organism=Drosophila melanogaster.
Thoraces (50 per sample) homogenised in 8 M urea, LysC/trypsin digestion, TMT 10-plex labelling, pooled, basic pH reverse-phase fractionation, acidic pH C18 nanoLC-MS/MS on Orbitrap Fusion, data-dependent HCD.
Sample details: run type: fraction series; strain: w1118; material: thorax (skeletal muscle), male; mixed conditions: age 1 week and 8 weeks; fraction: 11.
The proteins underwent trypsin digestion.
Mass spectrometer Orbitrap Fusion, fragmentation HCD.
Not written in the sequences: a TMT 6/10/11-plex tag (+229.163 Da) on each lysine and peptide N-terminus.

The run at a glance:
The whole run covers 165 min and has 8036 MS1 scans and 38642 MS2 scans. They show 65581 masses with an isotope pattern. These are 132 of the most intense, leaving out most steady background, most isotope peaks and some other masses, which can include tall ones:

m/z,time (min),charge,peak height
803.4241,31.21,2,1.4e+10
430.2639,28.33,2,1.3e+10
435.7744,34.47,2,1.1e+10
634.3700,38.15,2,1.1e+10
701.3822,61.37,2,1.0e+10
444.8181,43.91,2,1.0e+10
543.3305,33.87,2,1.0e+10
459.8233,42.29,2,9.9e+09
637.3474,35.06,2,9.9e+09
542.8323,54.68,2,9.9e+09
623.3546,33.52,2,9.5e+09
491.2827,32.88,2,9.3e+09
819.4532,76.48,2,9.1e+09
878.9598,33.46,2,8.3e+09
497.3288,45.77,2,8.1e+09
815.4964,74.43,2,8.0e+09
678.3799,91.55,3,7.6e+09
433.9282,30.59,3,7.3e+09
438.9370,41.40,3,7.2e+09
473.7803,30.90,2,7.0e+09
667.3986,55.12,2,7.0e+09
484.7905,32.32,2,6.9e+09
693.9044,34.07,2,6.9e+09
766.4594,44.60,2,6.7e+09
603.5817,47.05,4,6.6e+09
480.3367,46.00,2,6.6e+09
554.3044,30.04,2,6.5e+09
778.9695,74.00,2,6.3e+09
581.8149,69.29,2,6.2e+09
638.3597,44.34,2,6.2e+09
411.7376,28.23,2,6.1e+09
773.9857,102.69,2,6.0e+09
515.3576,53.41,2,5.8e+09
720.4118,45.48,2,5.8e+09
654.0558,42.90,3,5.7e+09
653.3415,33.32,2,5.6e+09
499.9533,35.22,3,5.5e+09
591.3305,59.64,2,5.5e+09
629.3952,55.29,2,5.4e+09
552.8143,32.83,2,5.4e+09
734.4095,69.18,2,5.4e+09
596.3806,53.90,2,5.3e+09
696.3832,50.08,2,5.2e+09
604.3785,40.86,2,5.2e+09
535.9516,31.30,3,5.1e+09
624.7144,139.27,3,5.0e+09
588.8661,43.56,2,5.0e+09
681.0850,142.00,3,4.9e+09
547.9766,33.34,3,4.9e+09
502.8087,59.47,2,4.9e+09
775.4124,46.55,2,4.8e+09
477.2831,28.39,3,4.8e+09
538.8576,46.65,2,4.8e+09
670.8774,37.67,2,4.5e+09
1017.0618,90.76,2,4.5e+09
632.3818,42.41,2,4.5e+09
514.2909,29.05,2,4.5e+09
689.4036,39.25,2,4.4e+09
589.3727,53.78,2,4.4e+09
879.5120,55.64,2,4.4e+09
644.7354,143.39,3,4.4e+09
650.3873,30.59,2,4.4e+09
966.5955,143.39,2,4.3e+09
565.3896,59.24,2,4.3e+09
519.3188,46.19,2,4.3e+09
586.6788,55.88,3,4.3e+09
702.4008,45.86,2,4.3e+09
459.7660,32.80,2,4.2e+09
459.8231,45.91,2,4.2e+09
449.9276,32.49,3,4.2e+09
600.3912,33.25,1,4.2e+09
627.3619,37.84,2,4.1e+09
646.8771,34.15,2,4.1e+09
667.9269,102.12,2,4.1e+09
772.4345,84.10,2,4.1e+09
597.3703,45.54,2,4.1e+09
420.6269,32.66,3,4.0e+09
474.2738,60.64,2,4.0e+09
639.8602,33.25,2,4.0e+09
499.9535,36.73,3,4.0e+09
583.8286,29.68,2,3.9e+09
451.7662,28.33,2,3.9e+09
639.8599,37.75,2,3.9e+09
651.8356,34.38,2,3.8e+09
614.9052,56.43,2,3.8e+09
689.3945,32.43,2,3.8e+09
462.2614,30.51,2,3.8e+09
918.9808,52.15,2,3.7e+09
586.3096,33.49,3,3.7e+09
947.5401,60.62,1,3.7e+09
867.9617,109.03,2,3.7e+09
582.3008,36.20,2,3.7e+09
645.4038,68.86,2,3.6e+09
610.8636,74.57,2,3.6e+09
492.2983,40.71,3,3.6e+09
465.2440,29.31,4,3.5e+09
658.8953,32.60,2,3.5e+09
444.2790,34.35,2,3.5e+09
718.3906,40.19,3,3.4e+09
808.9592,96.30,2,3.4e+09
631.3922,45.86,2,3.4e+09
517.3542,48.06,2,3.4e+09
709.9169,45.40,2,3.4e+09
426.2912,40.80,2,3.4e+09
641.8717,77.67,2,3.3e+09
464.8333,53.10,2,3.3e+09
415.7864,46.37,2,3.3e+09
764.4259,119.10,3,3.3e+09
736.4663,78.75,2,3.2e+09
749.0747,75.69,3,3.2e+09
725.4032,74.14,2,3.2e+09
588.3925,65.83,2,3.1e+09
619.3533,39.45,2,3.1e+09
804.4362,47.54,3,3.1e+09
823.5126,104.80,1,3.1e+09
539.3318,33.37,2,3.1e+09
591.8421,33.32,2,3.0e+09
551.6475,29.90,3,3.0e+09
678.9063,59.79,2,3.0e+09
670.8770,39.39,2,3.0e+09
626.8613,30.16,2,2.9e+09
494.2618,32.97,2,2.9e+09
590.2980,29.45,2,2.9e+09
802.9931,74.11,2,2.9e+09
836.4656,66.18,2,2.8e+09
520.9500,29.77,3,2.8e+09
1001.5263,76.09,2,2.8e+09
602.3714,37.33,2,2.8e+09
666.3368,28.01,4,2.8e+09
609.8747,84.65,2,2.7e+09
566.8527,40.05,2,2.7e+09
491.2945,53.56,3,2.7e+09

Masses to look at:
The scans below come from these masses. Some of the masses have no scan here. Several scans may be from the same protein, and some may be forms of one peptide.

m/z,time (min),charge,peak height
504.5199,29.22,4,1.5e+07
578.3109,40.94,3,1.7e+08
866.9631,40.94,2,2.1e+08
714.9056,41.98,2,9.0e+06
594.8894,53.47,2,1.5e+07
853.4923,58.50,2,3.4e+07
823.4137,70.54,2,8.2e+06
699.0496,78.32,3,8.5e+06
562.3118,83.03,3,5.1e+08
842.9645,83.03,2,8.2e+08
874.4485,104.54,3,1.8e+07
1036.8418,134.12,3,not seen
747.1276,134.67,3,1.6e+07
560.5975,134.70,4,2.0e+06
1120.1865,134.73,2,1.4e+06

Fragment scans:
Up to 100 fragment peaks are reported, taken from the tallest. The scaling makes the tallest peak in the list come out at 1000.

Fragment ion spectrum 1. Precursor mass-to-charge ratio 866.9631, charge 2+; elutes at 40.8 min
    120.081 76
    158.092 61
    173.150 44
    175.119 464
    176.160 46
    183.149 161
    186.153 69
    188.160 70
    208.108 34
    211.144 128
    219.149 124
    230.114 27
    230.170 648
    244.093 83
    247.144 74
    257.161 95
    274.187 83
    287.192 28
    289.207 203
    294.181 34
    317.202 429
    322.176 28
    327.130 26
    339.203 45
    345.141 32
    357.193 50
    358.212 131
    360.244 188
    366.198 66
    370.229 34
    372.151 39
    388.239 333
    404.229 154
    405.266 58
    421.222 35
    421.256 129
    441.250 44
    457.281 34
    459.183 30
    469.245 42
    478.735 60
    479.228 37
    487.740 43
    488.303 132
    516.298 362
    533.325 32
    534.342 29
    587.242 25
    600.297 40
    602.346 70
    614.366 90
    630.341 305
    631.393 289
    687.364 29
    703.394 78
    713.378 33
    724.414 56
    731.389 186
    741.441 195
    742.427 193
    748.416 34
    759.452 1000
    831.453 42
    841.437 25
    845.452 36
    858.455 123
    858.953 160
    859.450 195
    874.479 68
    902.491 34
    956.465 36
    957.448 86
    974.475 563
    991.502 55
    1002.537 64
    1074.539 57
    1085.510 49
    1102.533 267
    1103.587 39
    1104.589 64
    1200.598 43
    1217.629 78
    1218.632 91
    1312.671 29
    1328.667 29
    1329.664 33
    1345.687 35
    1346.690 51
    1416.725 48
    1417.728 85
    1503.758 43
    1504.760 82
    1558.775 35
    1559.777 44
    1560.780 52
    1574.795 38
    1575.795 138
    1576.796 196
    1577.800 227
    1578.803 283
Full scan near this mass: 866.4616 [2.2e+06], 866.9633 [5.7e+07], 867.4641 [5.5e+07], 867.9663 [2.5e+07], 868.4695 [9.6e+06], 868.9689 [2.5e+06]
Proposed peptide: SAQNTQDQPIFVR - very strong, 99%
From: RE74917p (tobi, Q9VBR6)
Peak annotations: y6 759.452 | intact tag 230.170 | b7 974.475 | y1 175.119 | b1 317.202 | b3 516.298 | b2 388.239 | b4 630.341 | y5 631.393 | b8 1102.533 | a1 289.207 | b6 859.450 | y6-NH3 742.427 | a2 360.244 | b5 731.389 | internal-PI-CO 183.149 | parent-NH3++ iso1 858.953 | y3-NH3 404.229 | a3 488.303 | internal-PIF 358.212 | y3 421.256 | internal-PI 211.144 | internal-FV-CO 219.149 | parent-NH3++ 858.455 | y2-NH3 257.161 | y10 iso1 1218.632 | y5-NH3 614.366 | b7-NH3 957.448 | y2 274.187 | internal-QD 244.093 | y10 1217.629 | a5 703.394 | F immonium 120.081 | internal-FV 247.144 | a4 602.346 | y7 874.479 | y8 1002.537 | y1-NH3 158.092 | a8 1074.539 | y11 iso1 1346.690 | b8-NH3 1085.510 | y12 1416.725 | internal-QPI 339.203 | y10-NH3 1200.598 | a6 831.453 | internal-QDQ 372.151 | y9 1103.587 | b7-H2O 956.465 | y11 1345.687 | b2-H2O 370.229 | internal-PIFV 457.281 | b5-H2O 713.378 | y11-NH3 iso1 1329.664 | internal-TQD 345.141 | internal-NTQD 459.183 | y4 534.342 | b10 1312.671 | y11-NH3 1328.667 | internal-TQ 230.114 | internal-TQD-H2O 327.130 | b6-H2O 841.437

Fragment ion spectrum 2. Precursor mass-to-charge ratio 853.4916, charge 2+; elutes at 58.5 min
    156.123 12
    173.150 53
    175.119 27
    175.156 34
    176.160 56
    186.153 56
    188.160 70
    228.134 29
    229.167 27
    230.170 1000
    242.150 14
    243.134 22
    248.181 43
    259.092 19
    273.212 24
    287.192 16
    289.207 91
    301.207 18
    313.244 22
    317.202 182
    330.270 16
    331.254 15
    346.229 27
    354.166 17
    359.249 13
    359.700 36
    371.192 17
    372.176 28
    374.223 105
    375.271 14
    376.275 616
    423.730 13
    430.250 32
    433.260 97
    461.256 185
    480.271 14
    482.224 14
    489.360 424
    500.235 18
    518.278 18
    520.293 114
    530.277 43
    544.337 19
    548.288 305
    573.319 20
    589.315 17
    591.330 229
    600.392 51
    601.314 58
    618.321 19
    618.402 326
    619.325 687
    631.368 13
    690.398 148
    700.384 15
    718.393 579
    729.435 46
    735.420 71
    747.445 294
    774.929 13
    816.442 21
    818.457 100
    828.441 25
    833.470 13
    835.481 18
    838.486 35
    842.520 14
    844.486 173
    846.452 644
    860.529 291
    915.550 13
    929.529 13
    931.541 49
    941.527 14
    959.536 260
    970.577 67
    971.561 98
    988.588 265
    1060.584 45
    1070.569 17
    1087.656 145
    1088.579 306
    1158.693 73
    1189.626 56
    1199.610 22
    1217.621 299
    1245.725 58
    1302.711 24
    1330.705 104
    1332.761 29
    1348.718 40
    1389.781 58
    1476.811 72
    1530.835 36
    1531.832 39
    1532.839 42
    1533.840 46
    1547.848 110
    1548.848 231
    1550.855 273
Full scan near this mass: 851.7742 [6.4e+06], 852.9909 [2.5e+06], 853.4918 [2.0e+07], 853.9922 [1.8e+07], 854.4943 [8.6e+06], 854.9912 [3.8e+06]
Proposed peptide: SGSSAVQLEELK - very strong, 99%
From: Serine--tRNA synthetase-like protein Slimp (Slimp, Q95T19)
Peak annotations: intact tag 230.170 | b5 619.325 | b7 846.452 | y1 376.275 | b6 718.393 | y2 489.360 | y3 618.402 | b9 1088.579 | b4 548.288 | b10 1217.621 | y4 747.445 | y5 860.529 | y6 988.588 | b8 959.536 | a5 591.330 | b3 461.256 | b1 317.202 | parent-H2O++ 844.486 | a6 690.398 | y7 1087.656 | a4 520.293 | b2 374.223 | b11 1330.705 | a7 818.457 | y6-NH3 971.561 | a3 433.260 | a1 289.207 | y8 1158.693 | y6-H2O 970.577 | b5-H2O 601.314 | y9 1245.725 | y11 1389.781 | a10 1189.626 | y3-H2O 600.392 | a8 931.541 | y4-H2O 729.435 | a9 1060.584 | b4-H2O 530.277 | y10 1332.761 | internal-VQ 228.134 | internal-LEE 372.176 | a2 346.229 | b7-H2O 828.441 | a11 1302.711 | internal-LE 243.134 | b10-H2O 1199.610 | y7++ 544.337 | internal-EE 259.092 | internal-QLEE 500.235 | internal-QLE 371.192 | internal-LEE-H2O 354.166 | b9-H2O 1070.569 | b6-H2O 700.384 | internal-QL 242.150 | b8-H2O 941.527 | y5-H2O 842.520 | y1-NH3 359.249

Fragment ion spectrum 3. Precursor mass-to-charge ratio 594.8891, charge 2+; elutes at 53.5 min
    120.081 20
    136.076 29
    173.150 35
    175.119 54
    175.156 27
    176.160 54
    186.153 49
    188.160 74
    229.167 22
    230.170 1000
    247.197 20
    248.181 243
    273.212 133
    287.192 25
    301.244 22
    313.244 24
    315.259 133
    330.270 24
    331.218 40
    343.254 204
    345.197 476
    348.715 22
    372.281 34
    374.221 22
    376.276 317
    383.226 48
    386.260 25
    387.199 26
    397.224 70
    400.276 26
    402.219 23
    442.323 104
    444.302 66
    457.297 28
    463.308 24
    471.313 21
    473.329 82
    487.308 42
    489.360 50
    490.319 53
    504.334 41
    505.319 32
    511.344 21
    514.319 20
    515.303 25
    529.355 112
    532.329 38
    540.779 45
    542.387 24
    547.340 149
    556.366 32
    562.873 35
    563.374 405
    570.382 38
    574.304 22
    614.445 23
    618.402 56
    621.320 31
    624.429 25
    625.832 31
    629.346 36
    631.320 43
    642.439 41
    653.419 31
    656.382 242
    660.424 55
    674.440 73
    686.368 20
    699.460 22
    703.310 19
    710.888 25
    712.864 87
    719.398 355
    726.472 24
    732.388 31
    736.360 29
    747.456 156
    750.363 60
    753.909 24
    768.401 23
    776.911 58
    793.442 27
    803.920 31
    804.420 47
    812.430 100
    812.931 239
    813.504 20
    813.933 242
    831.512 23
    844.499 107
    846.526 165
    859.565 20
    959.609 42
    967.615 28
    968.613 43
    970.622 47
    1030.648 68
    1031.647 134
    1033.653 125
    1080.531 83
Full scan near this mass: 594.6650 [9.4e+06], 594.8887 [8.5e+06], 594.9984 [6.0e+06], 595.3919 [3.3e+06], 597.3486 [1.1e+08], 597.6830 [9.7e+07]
Proposed peptide: IVSIGNK - very strong, 99%
From: Vacuolar protein sorting-associated protein 11 homolog (Vps11, Q8SX81)
Peak annotations: intact tag 230.170 | y1 376.276 | b1 343.254 | y6 846.526 | y5 747.456 | y3 547.340 | a1 315.259 | b3 529.355 | b2 442.323 | y4 660.424 | y2 490.319 | b4 642.439 | b4-H2O 624.429 | a4 614.445 | b5 699.460 | b3-H2O 511.344 | b6 813.504

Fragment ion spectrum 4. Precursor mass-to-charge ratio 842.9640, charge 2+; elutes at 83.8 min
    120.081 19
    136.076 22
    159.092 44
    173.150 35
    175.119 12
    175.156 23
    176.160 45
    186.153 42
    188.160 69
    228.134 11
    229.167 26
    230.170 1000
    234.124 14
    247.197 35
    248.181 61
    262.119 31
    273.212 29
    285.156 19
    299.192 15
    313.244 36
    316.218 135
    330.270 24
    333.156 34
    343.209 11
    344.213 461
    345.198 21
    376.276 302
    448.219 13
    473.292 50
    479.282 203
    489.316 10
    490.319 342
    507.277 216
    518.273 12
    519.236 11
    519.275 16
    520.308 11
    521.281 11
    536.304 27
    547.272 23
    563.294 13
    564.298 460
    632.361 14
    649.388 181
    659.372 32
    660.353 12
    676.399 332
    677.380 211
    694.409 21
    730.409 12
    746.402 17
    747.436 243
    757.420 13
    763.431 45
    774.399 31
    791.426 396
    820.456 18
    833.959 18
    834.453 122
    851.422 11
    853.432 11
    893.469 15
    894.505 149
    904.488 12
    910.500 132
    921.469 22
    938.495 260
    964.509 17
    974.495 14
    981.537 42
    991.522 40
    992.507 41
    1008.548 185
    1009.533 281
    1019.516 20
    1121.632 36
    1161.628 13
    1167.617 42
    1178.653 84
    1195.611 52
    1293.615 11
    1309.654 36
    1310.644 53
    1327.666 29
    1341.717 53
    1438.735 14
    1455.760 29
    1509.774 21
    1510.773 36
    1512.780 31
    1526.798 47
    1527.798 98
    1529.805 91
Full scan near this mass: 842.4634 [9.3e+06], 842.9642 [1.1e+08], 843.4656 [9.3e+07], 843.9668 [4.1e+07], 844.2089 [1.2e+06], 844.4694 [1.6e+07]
Proposed peptide: NYGINFAWNK - very strong, 99%
From: NADH dehydrogenase [ubiquinone] iron-sulfur protein 4, mitochondrial (ND-18, Q9VWI0)
Peak annotations: intact tag 230.170 | b1 344.213 | b3 564.298 | b5 791.426 | y2 490.319 | y3 676.399 | y1 376.276 | b7 1009.533 | b6 938.495 | y4 747.436 | b2 507.277 | b4 677.380 | a2 479.282 | y6 1008.548 | a4 649.388 | y5 894.505 | a1 316.218 | a6 910.500 | parent-NH3++ 834.453 | y8 1178.653 | y9 1341.717 | b8 1195.611 | y2-NH3 473.292 | a5 763.431 | W immonium 159.092 | a8 1167.617 | a7 981.537 | b7-NH3 992.507 | b7-H2O 991.522 | b9 1309.654 | y7 1121.632 | internal-NFA 333.156 | b4-H2O 659.372 | internal-NF 262.119 | b5-NH3 774.399 | a3 536.304 | b3-NH3 547.272 | b6-NH3 921.469 | Y immonium 136.076 | F immonium 120.081 | internal-GIN 285.156 | parent-H2O++ 833.959 | internal-NF-CO 234.124 | internal-YGIN 448.219 | y8-NH3 1161.628 | y4-NH3 730.409 | b4-NH3 660.353 | internal-NFAW 519.236 | internal-IN 228.134

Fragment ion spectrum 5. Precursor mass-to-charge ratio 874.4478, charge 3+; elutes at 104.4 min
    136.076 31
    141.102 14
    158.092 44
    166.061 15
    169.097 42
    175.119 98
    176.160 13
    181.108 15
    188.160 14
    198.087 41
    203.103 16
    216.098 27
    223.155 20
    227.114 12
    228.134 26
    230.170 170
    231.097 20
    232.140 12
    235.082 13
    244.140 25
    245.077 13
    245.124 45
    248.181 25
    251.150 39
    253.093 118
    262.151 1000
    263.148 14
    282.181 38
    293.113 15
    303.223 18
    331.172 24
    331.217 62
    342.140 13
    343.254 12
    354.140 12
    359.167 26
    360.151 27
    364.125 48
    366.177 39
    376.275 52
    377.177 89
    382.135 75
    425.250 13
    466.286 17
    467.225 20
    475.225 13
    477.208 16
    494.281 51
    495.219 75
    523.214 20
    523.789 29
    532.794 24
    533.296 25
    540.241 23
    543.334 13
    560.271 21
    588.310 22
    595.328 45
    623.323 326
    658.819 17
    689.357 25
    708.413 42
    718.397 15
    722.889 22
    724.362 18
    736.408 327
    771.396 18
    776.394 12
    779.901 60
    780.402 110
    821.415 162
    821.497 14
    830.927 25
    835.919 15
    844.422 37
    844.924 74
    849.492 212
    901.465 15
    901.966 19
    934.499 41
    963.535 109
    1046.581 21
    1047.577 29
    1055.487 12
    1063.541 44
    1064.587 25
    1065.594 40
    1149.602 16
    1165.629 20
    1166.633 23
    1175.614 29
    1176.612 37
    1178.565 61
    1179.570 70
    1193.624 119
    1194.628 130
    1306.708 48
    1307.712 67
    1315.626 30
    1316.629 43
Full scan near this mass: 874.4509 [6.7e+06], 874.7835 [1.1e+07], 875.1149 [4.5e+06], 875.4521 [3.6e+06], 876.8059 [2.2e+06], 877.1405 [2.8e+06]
Proposed peptide: TYEILNTELHDELPALYDSR - very strong, 99%
From: Amphiphysin (Amph, Q7KLE5)
Peak annotations: y2 262.151 | b4 736.408 | b3 623.323 | b5 849.492 | intact tag 230.170 | y7 821.415 | b8 iso1 1194.628 | b8 1193.624 | internal-HD 253.093 | b11++ iso1 780.402 | b6 963.535 | y1 175.119 | y3 377.177 | internal-HDE 382.135 | internal-ELHD 495.219 | b12++ iso1 844.924 | y10 iso1 1179.570 | b9 iso1 1307.712 | b1 331.217 | y10 1178.565 | b11++ 779.901 | b2 494.281 | internal-HDE-H2O 364.125 | b9 1306.708 | y2-NH3 245.124 | a3 595.328 | y9 1063.541 | y1-NH3 158.092 | y11 iso1 1316.629 | internal-PA 169.097 | a4 708.413 | y8 934.499 | internal-NT-H2O 198.087 | internal-LH 251.150 | internal-LHD 366.177 | internal-LPA 282.181 | b8-H2O iso1 1176.612 | b12++ 844.422 | Y immonium 136.076 | y11 1315.626 | b8-H2O 1175.614 | internal-NT 216.098 | y3-NH3 360.151 | internal-LN 228.134 | y3-H2O 359.167 | b7 1064.587 | y2-H2O 244.140 | a8 iso1 1166.633 | y4 540.241 | b7-H2O 1046.581 | internal-PALYD 560.271 | y4-NH3 523.214 | a8 1165.629 | internal-LH-CO 223.155 | internal-TE 231.097 | a1 303.223 | y6 724.362 | a2 466.286 | internal-TE-CO 203.103 | internal-YE 293.113 | b4-H2O 718.397 | internal-PA-CO 141.102 | a5 821.497 | internal-DE 245.077

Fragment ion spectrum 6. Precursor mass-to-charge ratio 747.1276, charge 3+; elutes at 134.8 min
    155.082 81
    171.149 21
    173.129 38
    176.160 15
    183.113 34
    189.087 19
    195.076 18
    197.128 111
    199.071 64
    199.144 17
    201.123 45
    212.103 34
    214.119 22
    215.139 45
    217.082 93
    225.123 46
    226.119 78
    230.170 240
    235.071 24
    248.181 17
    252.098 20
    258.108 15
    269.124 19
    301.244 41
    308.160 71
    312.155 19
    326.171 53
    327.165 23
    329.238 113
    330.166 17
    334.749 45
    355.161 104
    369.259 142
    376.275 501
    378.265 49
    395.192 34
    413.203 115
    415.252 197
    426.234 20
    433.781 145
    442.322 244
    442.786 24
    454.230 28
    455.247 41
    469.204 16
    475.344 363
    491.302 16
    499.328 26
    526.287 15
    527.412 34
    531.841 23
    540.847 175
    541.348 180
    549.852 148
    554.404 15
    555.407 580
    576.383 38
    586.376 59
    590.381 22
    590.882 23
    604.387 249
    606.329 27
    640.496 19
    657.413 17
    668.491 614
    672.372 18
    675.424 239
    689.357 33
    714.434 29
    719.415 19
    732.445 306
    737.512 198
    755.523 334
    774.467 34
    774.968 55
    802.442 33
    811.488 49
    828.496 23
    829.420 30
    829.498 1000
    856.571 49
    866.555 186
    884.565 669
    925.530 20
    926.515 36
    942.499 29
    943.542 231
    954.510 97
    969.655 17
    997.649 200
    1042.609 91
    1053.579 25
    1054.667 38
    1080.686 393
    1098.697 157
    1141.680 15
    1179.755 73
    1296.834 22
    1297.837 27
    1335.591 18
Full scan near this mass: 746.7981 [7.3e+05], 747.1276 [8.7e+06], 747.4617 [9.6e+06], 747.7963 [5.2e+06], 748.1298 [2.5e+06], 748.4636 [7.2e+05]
Proposed peptide: VLIISELTVVNPGAEVK - very strong, 99%
From: Replication protein A 70 kDa DNA-binding subunit (RPA1, Q24492)
Peak annotations: y6 829.498 | b6 884.565 | b4 668.491 | b3 555.407 | y1 376.275 | b8-H2O 1080.686 | y2 475.344 | b5 755.523 | y5 732.445 | y3 604.387 | b2 442.322 | intact tag 230.170 | y4 675.424 | y7 943.542 | b7 997.649 | b5-H2O 737.512 | y6++ 415.252 | b6-H2O 866.555 | b8 1098.697 | b1 329.238 | internal-LT-H2O 197.128 | internal-PGAE 355.161 | internal-SE 217.082 | y8 1042.609 | internal-PG 155.082 | internal-PGA 226.119 | b9-H2O 1179.755 | internal-SE-H2O 199.071 | y3-H2O 586.376 | a6 856.571 | y6-H2O 811.488 | internal-IS 201.123 | internal-LT 215.139 | a1 301.244 | internal-IS-CO 173.129 | y7-NH3 926.515 | internal-NP 212.103 | internal-IS-H2O 183.113 | a3 527.412 | y5-H2O 714.434 | internal-PGAEV 454.230 | b10 iso1 1297.837 | b10 1296.834 | internal-VN 214.119 | internal-VV-CO 171.149 | y7-H2O 925.530 | internal-SE-CO 189.087 | a4 640.496 | internal-ISE-H2O 312.155 | internal-NPG 269.124 | y4-H2O 657.413 | a7 969.655 | internal-ISE 330.166 | internal-VV 199.144 | y9 1141.680 | internal-GAE 258.108

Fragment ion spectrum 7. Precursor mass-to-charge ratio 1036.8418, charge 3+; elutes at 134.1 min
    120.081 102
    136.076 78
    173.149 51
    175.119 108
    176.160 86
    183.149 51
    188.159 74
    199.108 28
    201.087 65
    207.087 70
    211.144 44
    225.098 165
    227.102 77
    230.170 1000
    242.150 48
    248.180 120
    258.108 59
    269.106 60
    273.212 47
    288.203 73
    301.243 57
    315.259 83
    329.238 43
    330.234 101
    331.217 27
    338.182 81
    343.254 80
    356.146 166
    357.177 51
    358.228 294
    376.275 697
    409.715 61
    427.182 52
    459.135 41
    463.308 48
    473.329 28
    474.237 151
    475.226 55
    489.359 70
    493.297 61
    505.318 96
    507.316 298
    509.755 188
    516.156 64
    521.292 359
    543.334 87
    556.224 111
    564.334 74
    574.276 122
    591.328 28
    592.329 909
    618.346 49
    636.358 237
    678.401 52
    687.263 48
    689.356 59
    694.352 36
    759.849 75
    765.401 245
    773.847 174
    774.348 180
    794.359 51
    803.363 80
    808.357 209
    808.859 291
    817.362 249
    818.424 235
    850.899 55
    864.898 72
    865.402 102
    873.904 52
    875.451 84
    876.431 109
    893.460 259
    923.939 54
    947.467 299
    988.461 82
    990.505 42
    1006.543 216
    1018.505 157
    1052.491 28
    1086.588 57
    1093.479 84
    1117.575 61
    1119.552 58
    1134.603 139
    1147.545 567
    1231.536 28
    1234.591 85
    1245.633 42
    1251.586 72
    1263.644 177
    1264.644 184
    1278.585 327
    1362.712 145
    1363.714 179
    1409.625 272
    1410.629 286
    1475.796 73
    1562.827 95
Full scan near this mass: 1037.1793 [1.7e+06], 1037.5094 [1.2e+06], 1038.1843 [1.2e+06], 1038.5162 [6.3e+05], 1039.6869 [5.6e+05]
Proposed peptide: QYAPEEAEMMHSIVEQLQEEMK - very strong, 99%
From: LD23155p (Rbpn-5, Q9W2M0)
Peak annotations: intact tag 230.170 | b3 592.329 | y1 376.275 | b8 1147.545 | b2 521.292 | b9 1278.585 | b6 947.467 | y2 507.316 | b1 358.228 | b12-H2O++ iso1 808.859 | b10 iso1 1410.629 | b10 1409.625 | y5 893.460 | b12++ 817.362 | y4 765.401 | y3 636.358 | b5 818.424 | y6 1006.543 | b12-H2O++ 808.357 | y8 iso1 1264.644 | b11++ iso1 774.348 | y9 iso1 1363.714 | y8 1263.644 | b11++ 773.847 | internal-PEE 356.146 | internal-HS 225.098 | b7 1018.505 | y9 1362.712 | y7 1134.603 | internal-PEEAE 556.224 | y5-NH3 876.431 | b13-H2O++ iso1 865.402 | a1 330.234 | y11 1562.827 | y5-H2O 875.451 | internal-HSI 338.182 | Y immonium 136.076 | internal-PE 227.102 | a3 564.334 | y10 1475.796 | b13-H2O++ 864.898 | internal-HS-H2O 207.087 | internal-EA 201.087 | y7-NH3 1117.575 | a2 493.297 | internal-MH 269.106 | internal-EQ 258.108 | a8 1119.552 | b13++ 873.904 | internal-APEE 427.182 | internal-VEQ 357.177 | y3-H2O 618.346 | internal-QL 242.150 | internal-PEEAEM 687.263 | y8-H2O 1245.633 | a7 990.505 | internal-PE-CO 199.108

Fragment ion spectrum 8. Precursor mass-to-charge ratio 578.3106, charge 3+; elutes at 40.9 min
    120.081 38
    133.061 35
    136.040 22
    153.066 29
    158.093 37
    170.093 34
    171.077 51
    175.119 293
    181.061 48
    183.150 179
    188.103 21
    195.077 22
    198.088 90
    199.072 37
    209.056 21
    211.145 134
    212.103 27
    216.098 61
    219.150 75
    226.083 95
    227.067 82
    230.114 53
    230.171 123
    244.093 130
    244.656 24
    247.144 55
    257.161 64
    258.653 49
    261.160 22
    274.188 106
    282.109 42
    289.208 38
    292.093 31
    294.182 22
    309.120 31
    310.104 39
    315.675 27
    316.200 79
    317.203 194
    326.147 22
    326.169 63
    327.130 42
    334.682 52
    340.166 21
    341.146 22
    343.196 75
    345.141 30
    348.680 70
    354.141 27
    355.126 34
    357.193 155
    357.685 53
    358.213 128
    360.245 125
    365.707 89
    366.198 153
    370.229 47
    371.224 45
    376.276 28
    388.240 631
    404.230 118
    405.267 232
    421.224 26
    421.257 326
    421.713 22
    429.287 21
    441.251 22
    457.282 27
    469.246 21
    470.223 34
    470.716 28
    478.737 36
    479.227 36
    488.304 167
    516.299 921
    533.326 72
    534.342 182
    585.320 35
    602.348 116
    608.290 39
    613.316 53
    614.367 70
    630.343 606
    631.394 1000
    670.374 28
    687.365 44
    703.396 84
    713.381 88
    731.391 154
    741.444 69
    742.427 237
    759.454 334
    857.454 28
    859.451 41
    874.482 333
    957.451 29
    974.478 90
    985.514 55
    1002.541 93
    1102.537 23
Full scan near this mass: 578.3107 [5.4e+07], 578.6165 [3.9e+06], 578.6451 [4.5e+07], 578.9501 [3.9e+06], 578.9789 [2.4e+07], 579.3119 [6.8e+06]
The same neutral mass as scan 1, in a different charge state and at about the same time. Recurring here: that scan's y1, y2, y3, y4, y5, y6, y7 and y8.
Proposed peptide: SAQNTQDQPIFVR - very strong, 99%
From: RE74917p (tobi, Q9VBR6)
Peak annotations: y5 631.394 | b3 516.299 | b2 388.240 | b4 630.343 | y6 759.454 | y7 874.482 | y3 421.257 | y1 175.119 | y6-NH3 742.427 | b1 317.203 | y4 534.342 | internal-PI-CO 183.150 | a3 488.304 | b5 731.391 | internal-PI 211.145 | internal-QD 244.093 | internal-PIF 358.213 | a2 360.245 | intact tag 230.171 | y3-NH3 404.230 | a4 602.348 | y2 274.188 | y8 1002.541 | b7 974.478 | internal-NT-H2O 198.088 | b5-H2O 713.381 | a5 703.396 | y5++ 316.200 | internal-FV-CO 219.150 | y5-NH3 614.367 | y2-NH3 257.161 | internal-NT 216.098 | y8-NH3 985.514 | internal-FV 247.144 | internal-TQ 230.114 | b4-NH3 613.316 | b2-H2O 370.229 | internal-TQD-H2O 327.130 | b6 859.451 | F immonium 120.081 | a1 289.208 | y1-NH3 158.093 | internal-TQD 345.141 | b7-NH3 957.451 | y7-NH3 857.454 | internal-PIFV 457.282 | internal-TQ-H2O 212.103 | b8 1102.537 | internal-DQP 341.146 | internal-IF 261.160 | internal-NT-CO 188.103

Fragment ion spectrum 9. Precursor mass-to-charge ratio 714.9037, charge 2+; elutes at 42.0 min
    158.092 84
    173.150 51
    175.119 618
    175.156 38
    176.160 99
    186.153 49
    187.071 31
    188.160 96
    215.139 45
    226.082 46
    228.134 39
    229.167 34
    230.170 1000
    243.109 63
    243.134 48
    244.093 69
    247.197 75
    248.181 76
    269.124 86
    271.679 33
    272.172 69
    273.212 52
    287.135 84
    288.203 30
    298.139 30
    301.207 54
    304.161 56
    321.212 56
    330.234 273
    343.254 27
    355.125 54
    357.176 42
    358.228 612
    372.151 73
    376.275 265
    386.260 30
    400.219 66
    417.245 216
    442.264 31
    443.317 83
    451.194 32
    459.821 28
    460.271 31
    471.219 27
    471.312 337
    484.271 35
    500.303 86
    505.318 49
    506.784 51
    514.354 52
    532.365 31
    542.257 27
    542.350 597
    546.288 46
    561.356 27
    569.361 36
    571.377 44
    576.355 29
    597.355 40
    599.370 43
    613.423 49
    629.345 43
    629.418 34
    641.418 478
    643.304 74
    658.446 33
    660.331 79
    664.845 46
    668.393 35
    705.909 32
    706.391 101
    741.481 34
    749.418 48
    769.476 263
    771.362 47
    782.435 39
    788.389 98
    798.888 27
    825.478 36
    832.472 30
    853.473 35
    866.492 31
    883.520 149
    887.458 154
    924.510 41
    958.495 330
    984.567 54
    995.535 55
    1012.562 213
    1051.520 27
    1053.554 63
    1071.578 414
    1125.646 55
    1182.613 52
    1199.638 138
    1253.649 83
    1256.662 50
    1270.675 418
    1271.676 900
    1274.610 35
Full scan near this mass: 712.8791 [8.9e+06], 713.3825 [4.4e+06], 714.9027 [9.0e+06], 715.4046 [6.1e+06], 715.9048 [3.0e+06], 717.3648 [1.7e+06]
Proposed peptide: QLAVQNELER - very strong, 99%
From: Asparagine synthetase domain-containing protein CG17486 (CG17486, Q5LJP9)
Peak annotations: intact tag 230.170 | y1 175.119 | b1 358.228 | b3 542.350 | b4 641.418 | y9 1071.578 | b2 471.312 | y8 958.495 | a1 330.234 | b5 769.476 | y3 417.245 | b7 1012.562 | y7 887.458 | b6 883.520 | parent-NH3++ 706.391 | y6 788.389 | y1-NH3 158.092 | y2-NH3 287.135 | a2 443.317 | y5 660.331 | y5-NH3 643.304 | internal-QNE 372.151 | internal-NE 244.093 | y3-NH3 400.219 | internal-QN 243.109 | y2 304.161 | b7-NH3 995.535 | b8 1125.646 | a7 984.567 | a3 514.354 | a4 613.423 | internal-EL 243.134 | y6-NH3 771.362 | internal-NE-H2O 226.082 | y4 546.288 | internal-EL-CO 215.139 | internal-NEL 357.176 | internal-VQ 228.134 | a5 741.481 | b6-NH3 866.492 | internal-VQNE 471.219

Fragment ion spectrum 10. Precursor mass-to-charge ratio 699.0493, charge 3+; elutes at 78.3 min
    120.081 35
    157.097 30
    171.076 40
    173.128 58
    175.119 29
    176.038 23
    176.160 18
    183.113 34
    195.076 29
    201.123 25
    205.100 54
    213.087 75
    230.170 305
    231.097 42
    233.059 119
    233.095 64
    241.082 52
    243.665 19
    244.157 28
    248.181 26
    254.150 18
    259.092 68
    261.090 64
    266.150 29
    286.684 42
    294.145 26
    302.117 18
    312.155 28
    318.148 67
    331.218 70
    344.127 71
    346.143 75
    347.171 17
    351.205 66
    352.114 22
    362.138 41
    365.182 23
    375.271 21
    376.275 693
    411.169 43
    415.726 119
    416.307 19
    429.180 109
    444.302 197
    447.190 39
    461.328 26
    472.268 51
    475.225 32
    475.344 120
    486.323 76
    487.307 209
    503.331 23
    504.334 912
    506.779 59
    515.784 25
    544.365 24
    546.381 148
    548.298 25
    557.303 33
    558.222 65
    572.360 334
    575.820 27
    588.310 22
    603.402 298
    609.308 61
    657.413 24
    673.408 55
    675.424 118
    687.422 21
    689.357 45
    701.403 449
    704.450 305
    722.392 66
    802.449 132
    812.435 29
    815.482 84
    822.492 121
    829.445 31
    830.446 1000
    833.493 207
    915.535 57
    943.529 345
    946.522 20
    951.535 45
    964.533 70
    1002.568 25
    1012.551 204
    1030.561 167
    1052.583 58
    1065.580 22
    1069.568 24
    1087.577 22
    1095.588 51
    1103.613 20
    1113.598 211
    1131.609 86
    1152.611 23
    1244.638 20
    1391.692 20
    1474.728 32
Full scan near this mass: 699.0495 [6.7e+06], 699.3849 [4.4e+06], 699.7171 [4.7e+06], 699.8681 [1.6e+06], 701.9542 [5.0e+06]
Proposed peptide: TLQEELSTMETVQK - very strong, 99%
From: LD23155p (Rbpn-5, Q9W2M0)
Peak annotations: b5 830.446 | y2 504.334 | y1 376.275 | b4 701.403 | b6 943.529 | b3 572.360 | intact tag 230.170 | y4 704.450 | y3 603.402 | b8-H2O 1113.598 | y2-NH3 487.307 | y5 833.493 | b7-H2O 1012.551 | b2 444.302 | b7 1030.561 | a5 802.449 | b8 1131.609 | y5-H2O 815.482 | y2-H2O 486.323 | internal-ET-H2O 213.087 | internal-TME-H2O 344.127 | y6 964.533 | b1 331.218 | internal-EE 259.092 | internal-TM 233.095 | internal-ME 261.090 | internal-LS-CO 173.128 | a6 915.535 | a4 673.408 | internal-TM-CO 205.100 | internal-EE-H2O 241.082 | y10-NH3++ 689.357 | internal-ET 231.097 | internal-TME 362.138 | internal-LS-H2O 183.113 | b11-H2O 1474.728 | b5-H2O 812.435 | y2-NH3++ 244.157 | internal-LS 201.123 | a7 1002.568 | a3 544.365 | y8 1152.611 | y7 1065.580 | y4-NH3 687.422 | b9-H2O 1244.638 | b10 1391.692 | a8 1103.613 | y6-H2O 946.522 | a2 416.307

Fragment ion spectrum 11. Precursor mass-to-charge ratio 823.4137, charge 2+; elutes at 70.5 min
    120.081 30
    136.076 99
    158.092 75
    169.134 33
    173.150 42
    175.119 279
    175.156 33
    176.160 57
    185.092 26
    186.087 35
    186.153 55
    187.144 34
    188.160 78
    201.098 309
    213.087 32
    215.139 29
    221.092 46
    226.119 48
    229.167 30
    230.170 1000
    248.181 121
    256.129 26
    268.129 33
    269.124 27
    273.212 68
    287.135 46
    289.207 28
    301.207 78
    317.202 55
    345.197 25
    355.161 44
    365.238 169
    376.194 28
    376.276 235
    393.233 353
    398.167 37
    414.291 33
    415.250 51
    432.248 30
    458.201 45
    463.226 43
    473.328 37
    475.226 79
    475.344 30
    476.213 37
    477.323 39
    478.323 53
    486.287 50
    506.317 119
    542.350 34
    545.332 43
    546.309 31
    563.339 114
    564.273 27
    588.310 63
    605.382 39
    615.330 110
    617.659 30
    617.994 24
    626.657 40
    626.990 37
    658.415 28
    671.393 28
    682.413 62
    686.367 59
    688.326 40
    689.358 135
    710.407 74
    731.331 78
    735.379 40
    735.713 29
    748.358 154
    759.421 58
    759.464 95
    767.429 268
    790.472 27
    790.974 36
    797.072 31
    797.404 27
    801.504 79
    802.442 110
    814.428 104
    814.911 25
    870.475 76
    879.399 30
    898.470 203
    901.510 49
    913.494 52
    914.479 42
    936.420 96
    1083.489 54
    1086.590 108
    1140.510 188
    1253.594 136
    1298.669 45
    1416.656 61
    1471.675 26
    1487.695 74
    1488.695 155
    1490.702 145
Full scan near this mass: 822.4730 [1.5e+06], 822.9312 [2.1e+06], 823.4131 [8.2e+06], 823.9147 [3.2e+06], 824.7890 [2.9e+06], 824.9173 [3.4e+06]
Proposed peptide: YLGFGMPSTSGSGR - very strong, 99%
From: Caseinolytic protease chaperone subunit, isoform C (ClpX, A0A0B4LID7)
Peak annotations: intact tag 230.170 | b1 393.233 | y1 175.119 | b5 767.429 | b6 898.470 | y12 1140.510 | a1 365.238 | y8 748.358 | y13 1253.594 | b2 506.317 | b3 563.339 | Y immonium 136.076 | y10 936.420 | y8-NH3 731.331 | a6 870.475 | y1-NH3 158.092 | b4 710.407 | a4 682.413 | y11 1083.489 | a2 478.323 | b3-H2O 545.332 | y5 463.226 | F immonium 120.081 | y9 879.399 | y4 376.194 | y6 564.273

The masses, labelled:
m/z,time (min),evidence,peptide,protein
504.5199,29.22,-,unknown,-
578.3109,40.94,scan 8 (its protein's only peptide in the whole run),SAQNTQDQPIFVR,tobi (rests on one peptide)
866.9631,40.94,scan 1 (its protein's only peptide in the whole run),SAQNTQDQPIFVR,tobi (rests on one peptide)
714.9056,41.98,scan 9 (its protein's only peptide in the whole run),QLAVQNELER,CG17486 (rests on one peptide)
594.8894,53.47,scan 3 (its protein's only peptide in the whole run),IVSIGNK,Vps11 (rests on one peptide)
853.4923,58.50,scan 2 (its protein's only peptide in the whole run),SGSSAVQLEELK,Slimp (rests on one peptide)
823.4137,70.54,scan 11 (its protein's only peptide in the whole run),YLGFGMPSTSGSGR,ClpX (rests on one peptide)
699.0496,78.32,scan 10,TLQEELSTMETVQK,Rbpn-5
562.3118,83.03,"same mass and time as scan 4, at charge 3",NYGINFAWNK,ND-18
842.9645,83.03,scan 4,NYGINFAWNK,ND-18
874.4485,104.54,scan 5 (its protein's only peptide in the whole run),TYEILNTELHDELPALYDSR,Amph (rests on one peptide)
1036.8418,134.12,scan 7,QYAPEEAEMMHSIVEQLQEEMK,Rbpn-5
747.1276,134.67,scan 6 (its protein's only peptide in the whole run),VLIISELTVVNPGAEVK,RPA1 (rests on one peptide)
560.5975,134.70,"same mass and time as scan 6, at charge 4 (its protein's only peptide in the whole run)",VLIISELTVVNPGAEVK,RPA1 (rests on one peptide)
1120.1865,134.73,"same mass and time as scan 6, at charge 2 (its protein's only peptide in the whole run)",VLIISELTVVNPGAEVK,RPA1 (rests on one peptide)

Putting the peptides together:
- Scans 7 and 10: 2 peptides of LD23155p (Rbpn-5, Q9W2M0). These scans cover residues 198-219 and 522-535 of its 647 residues.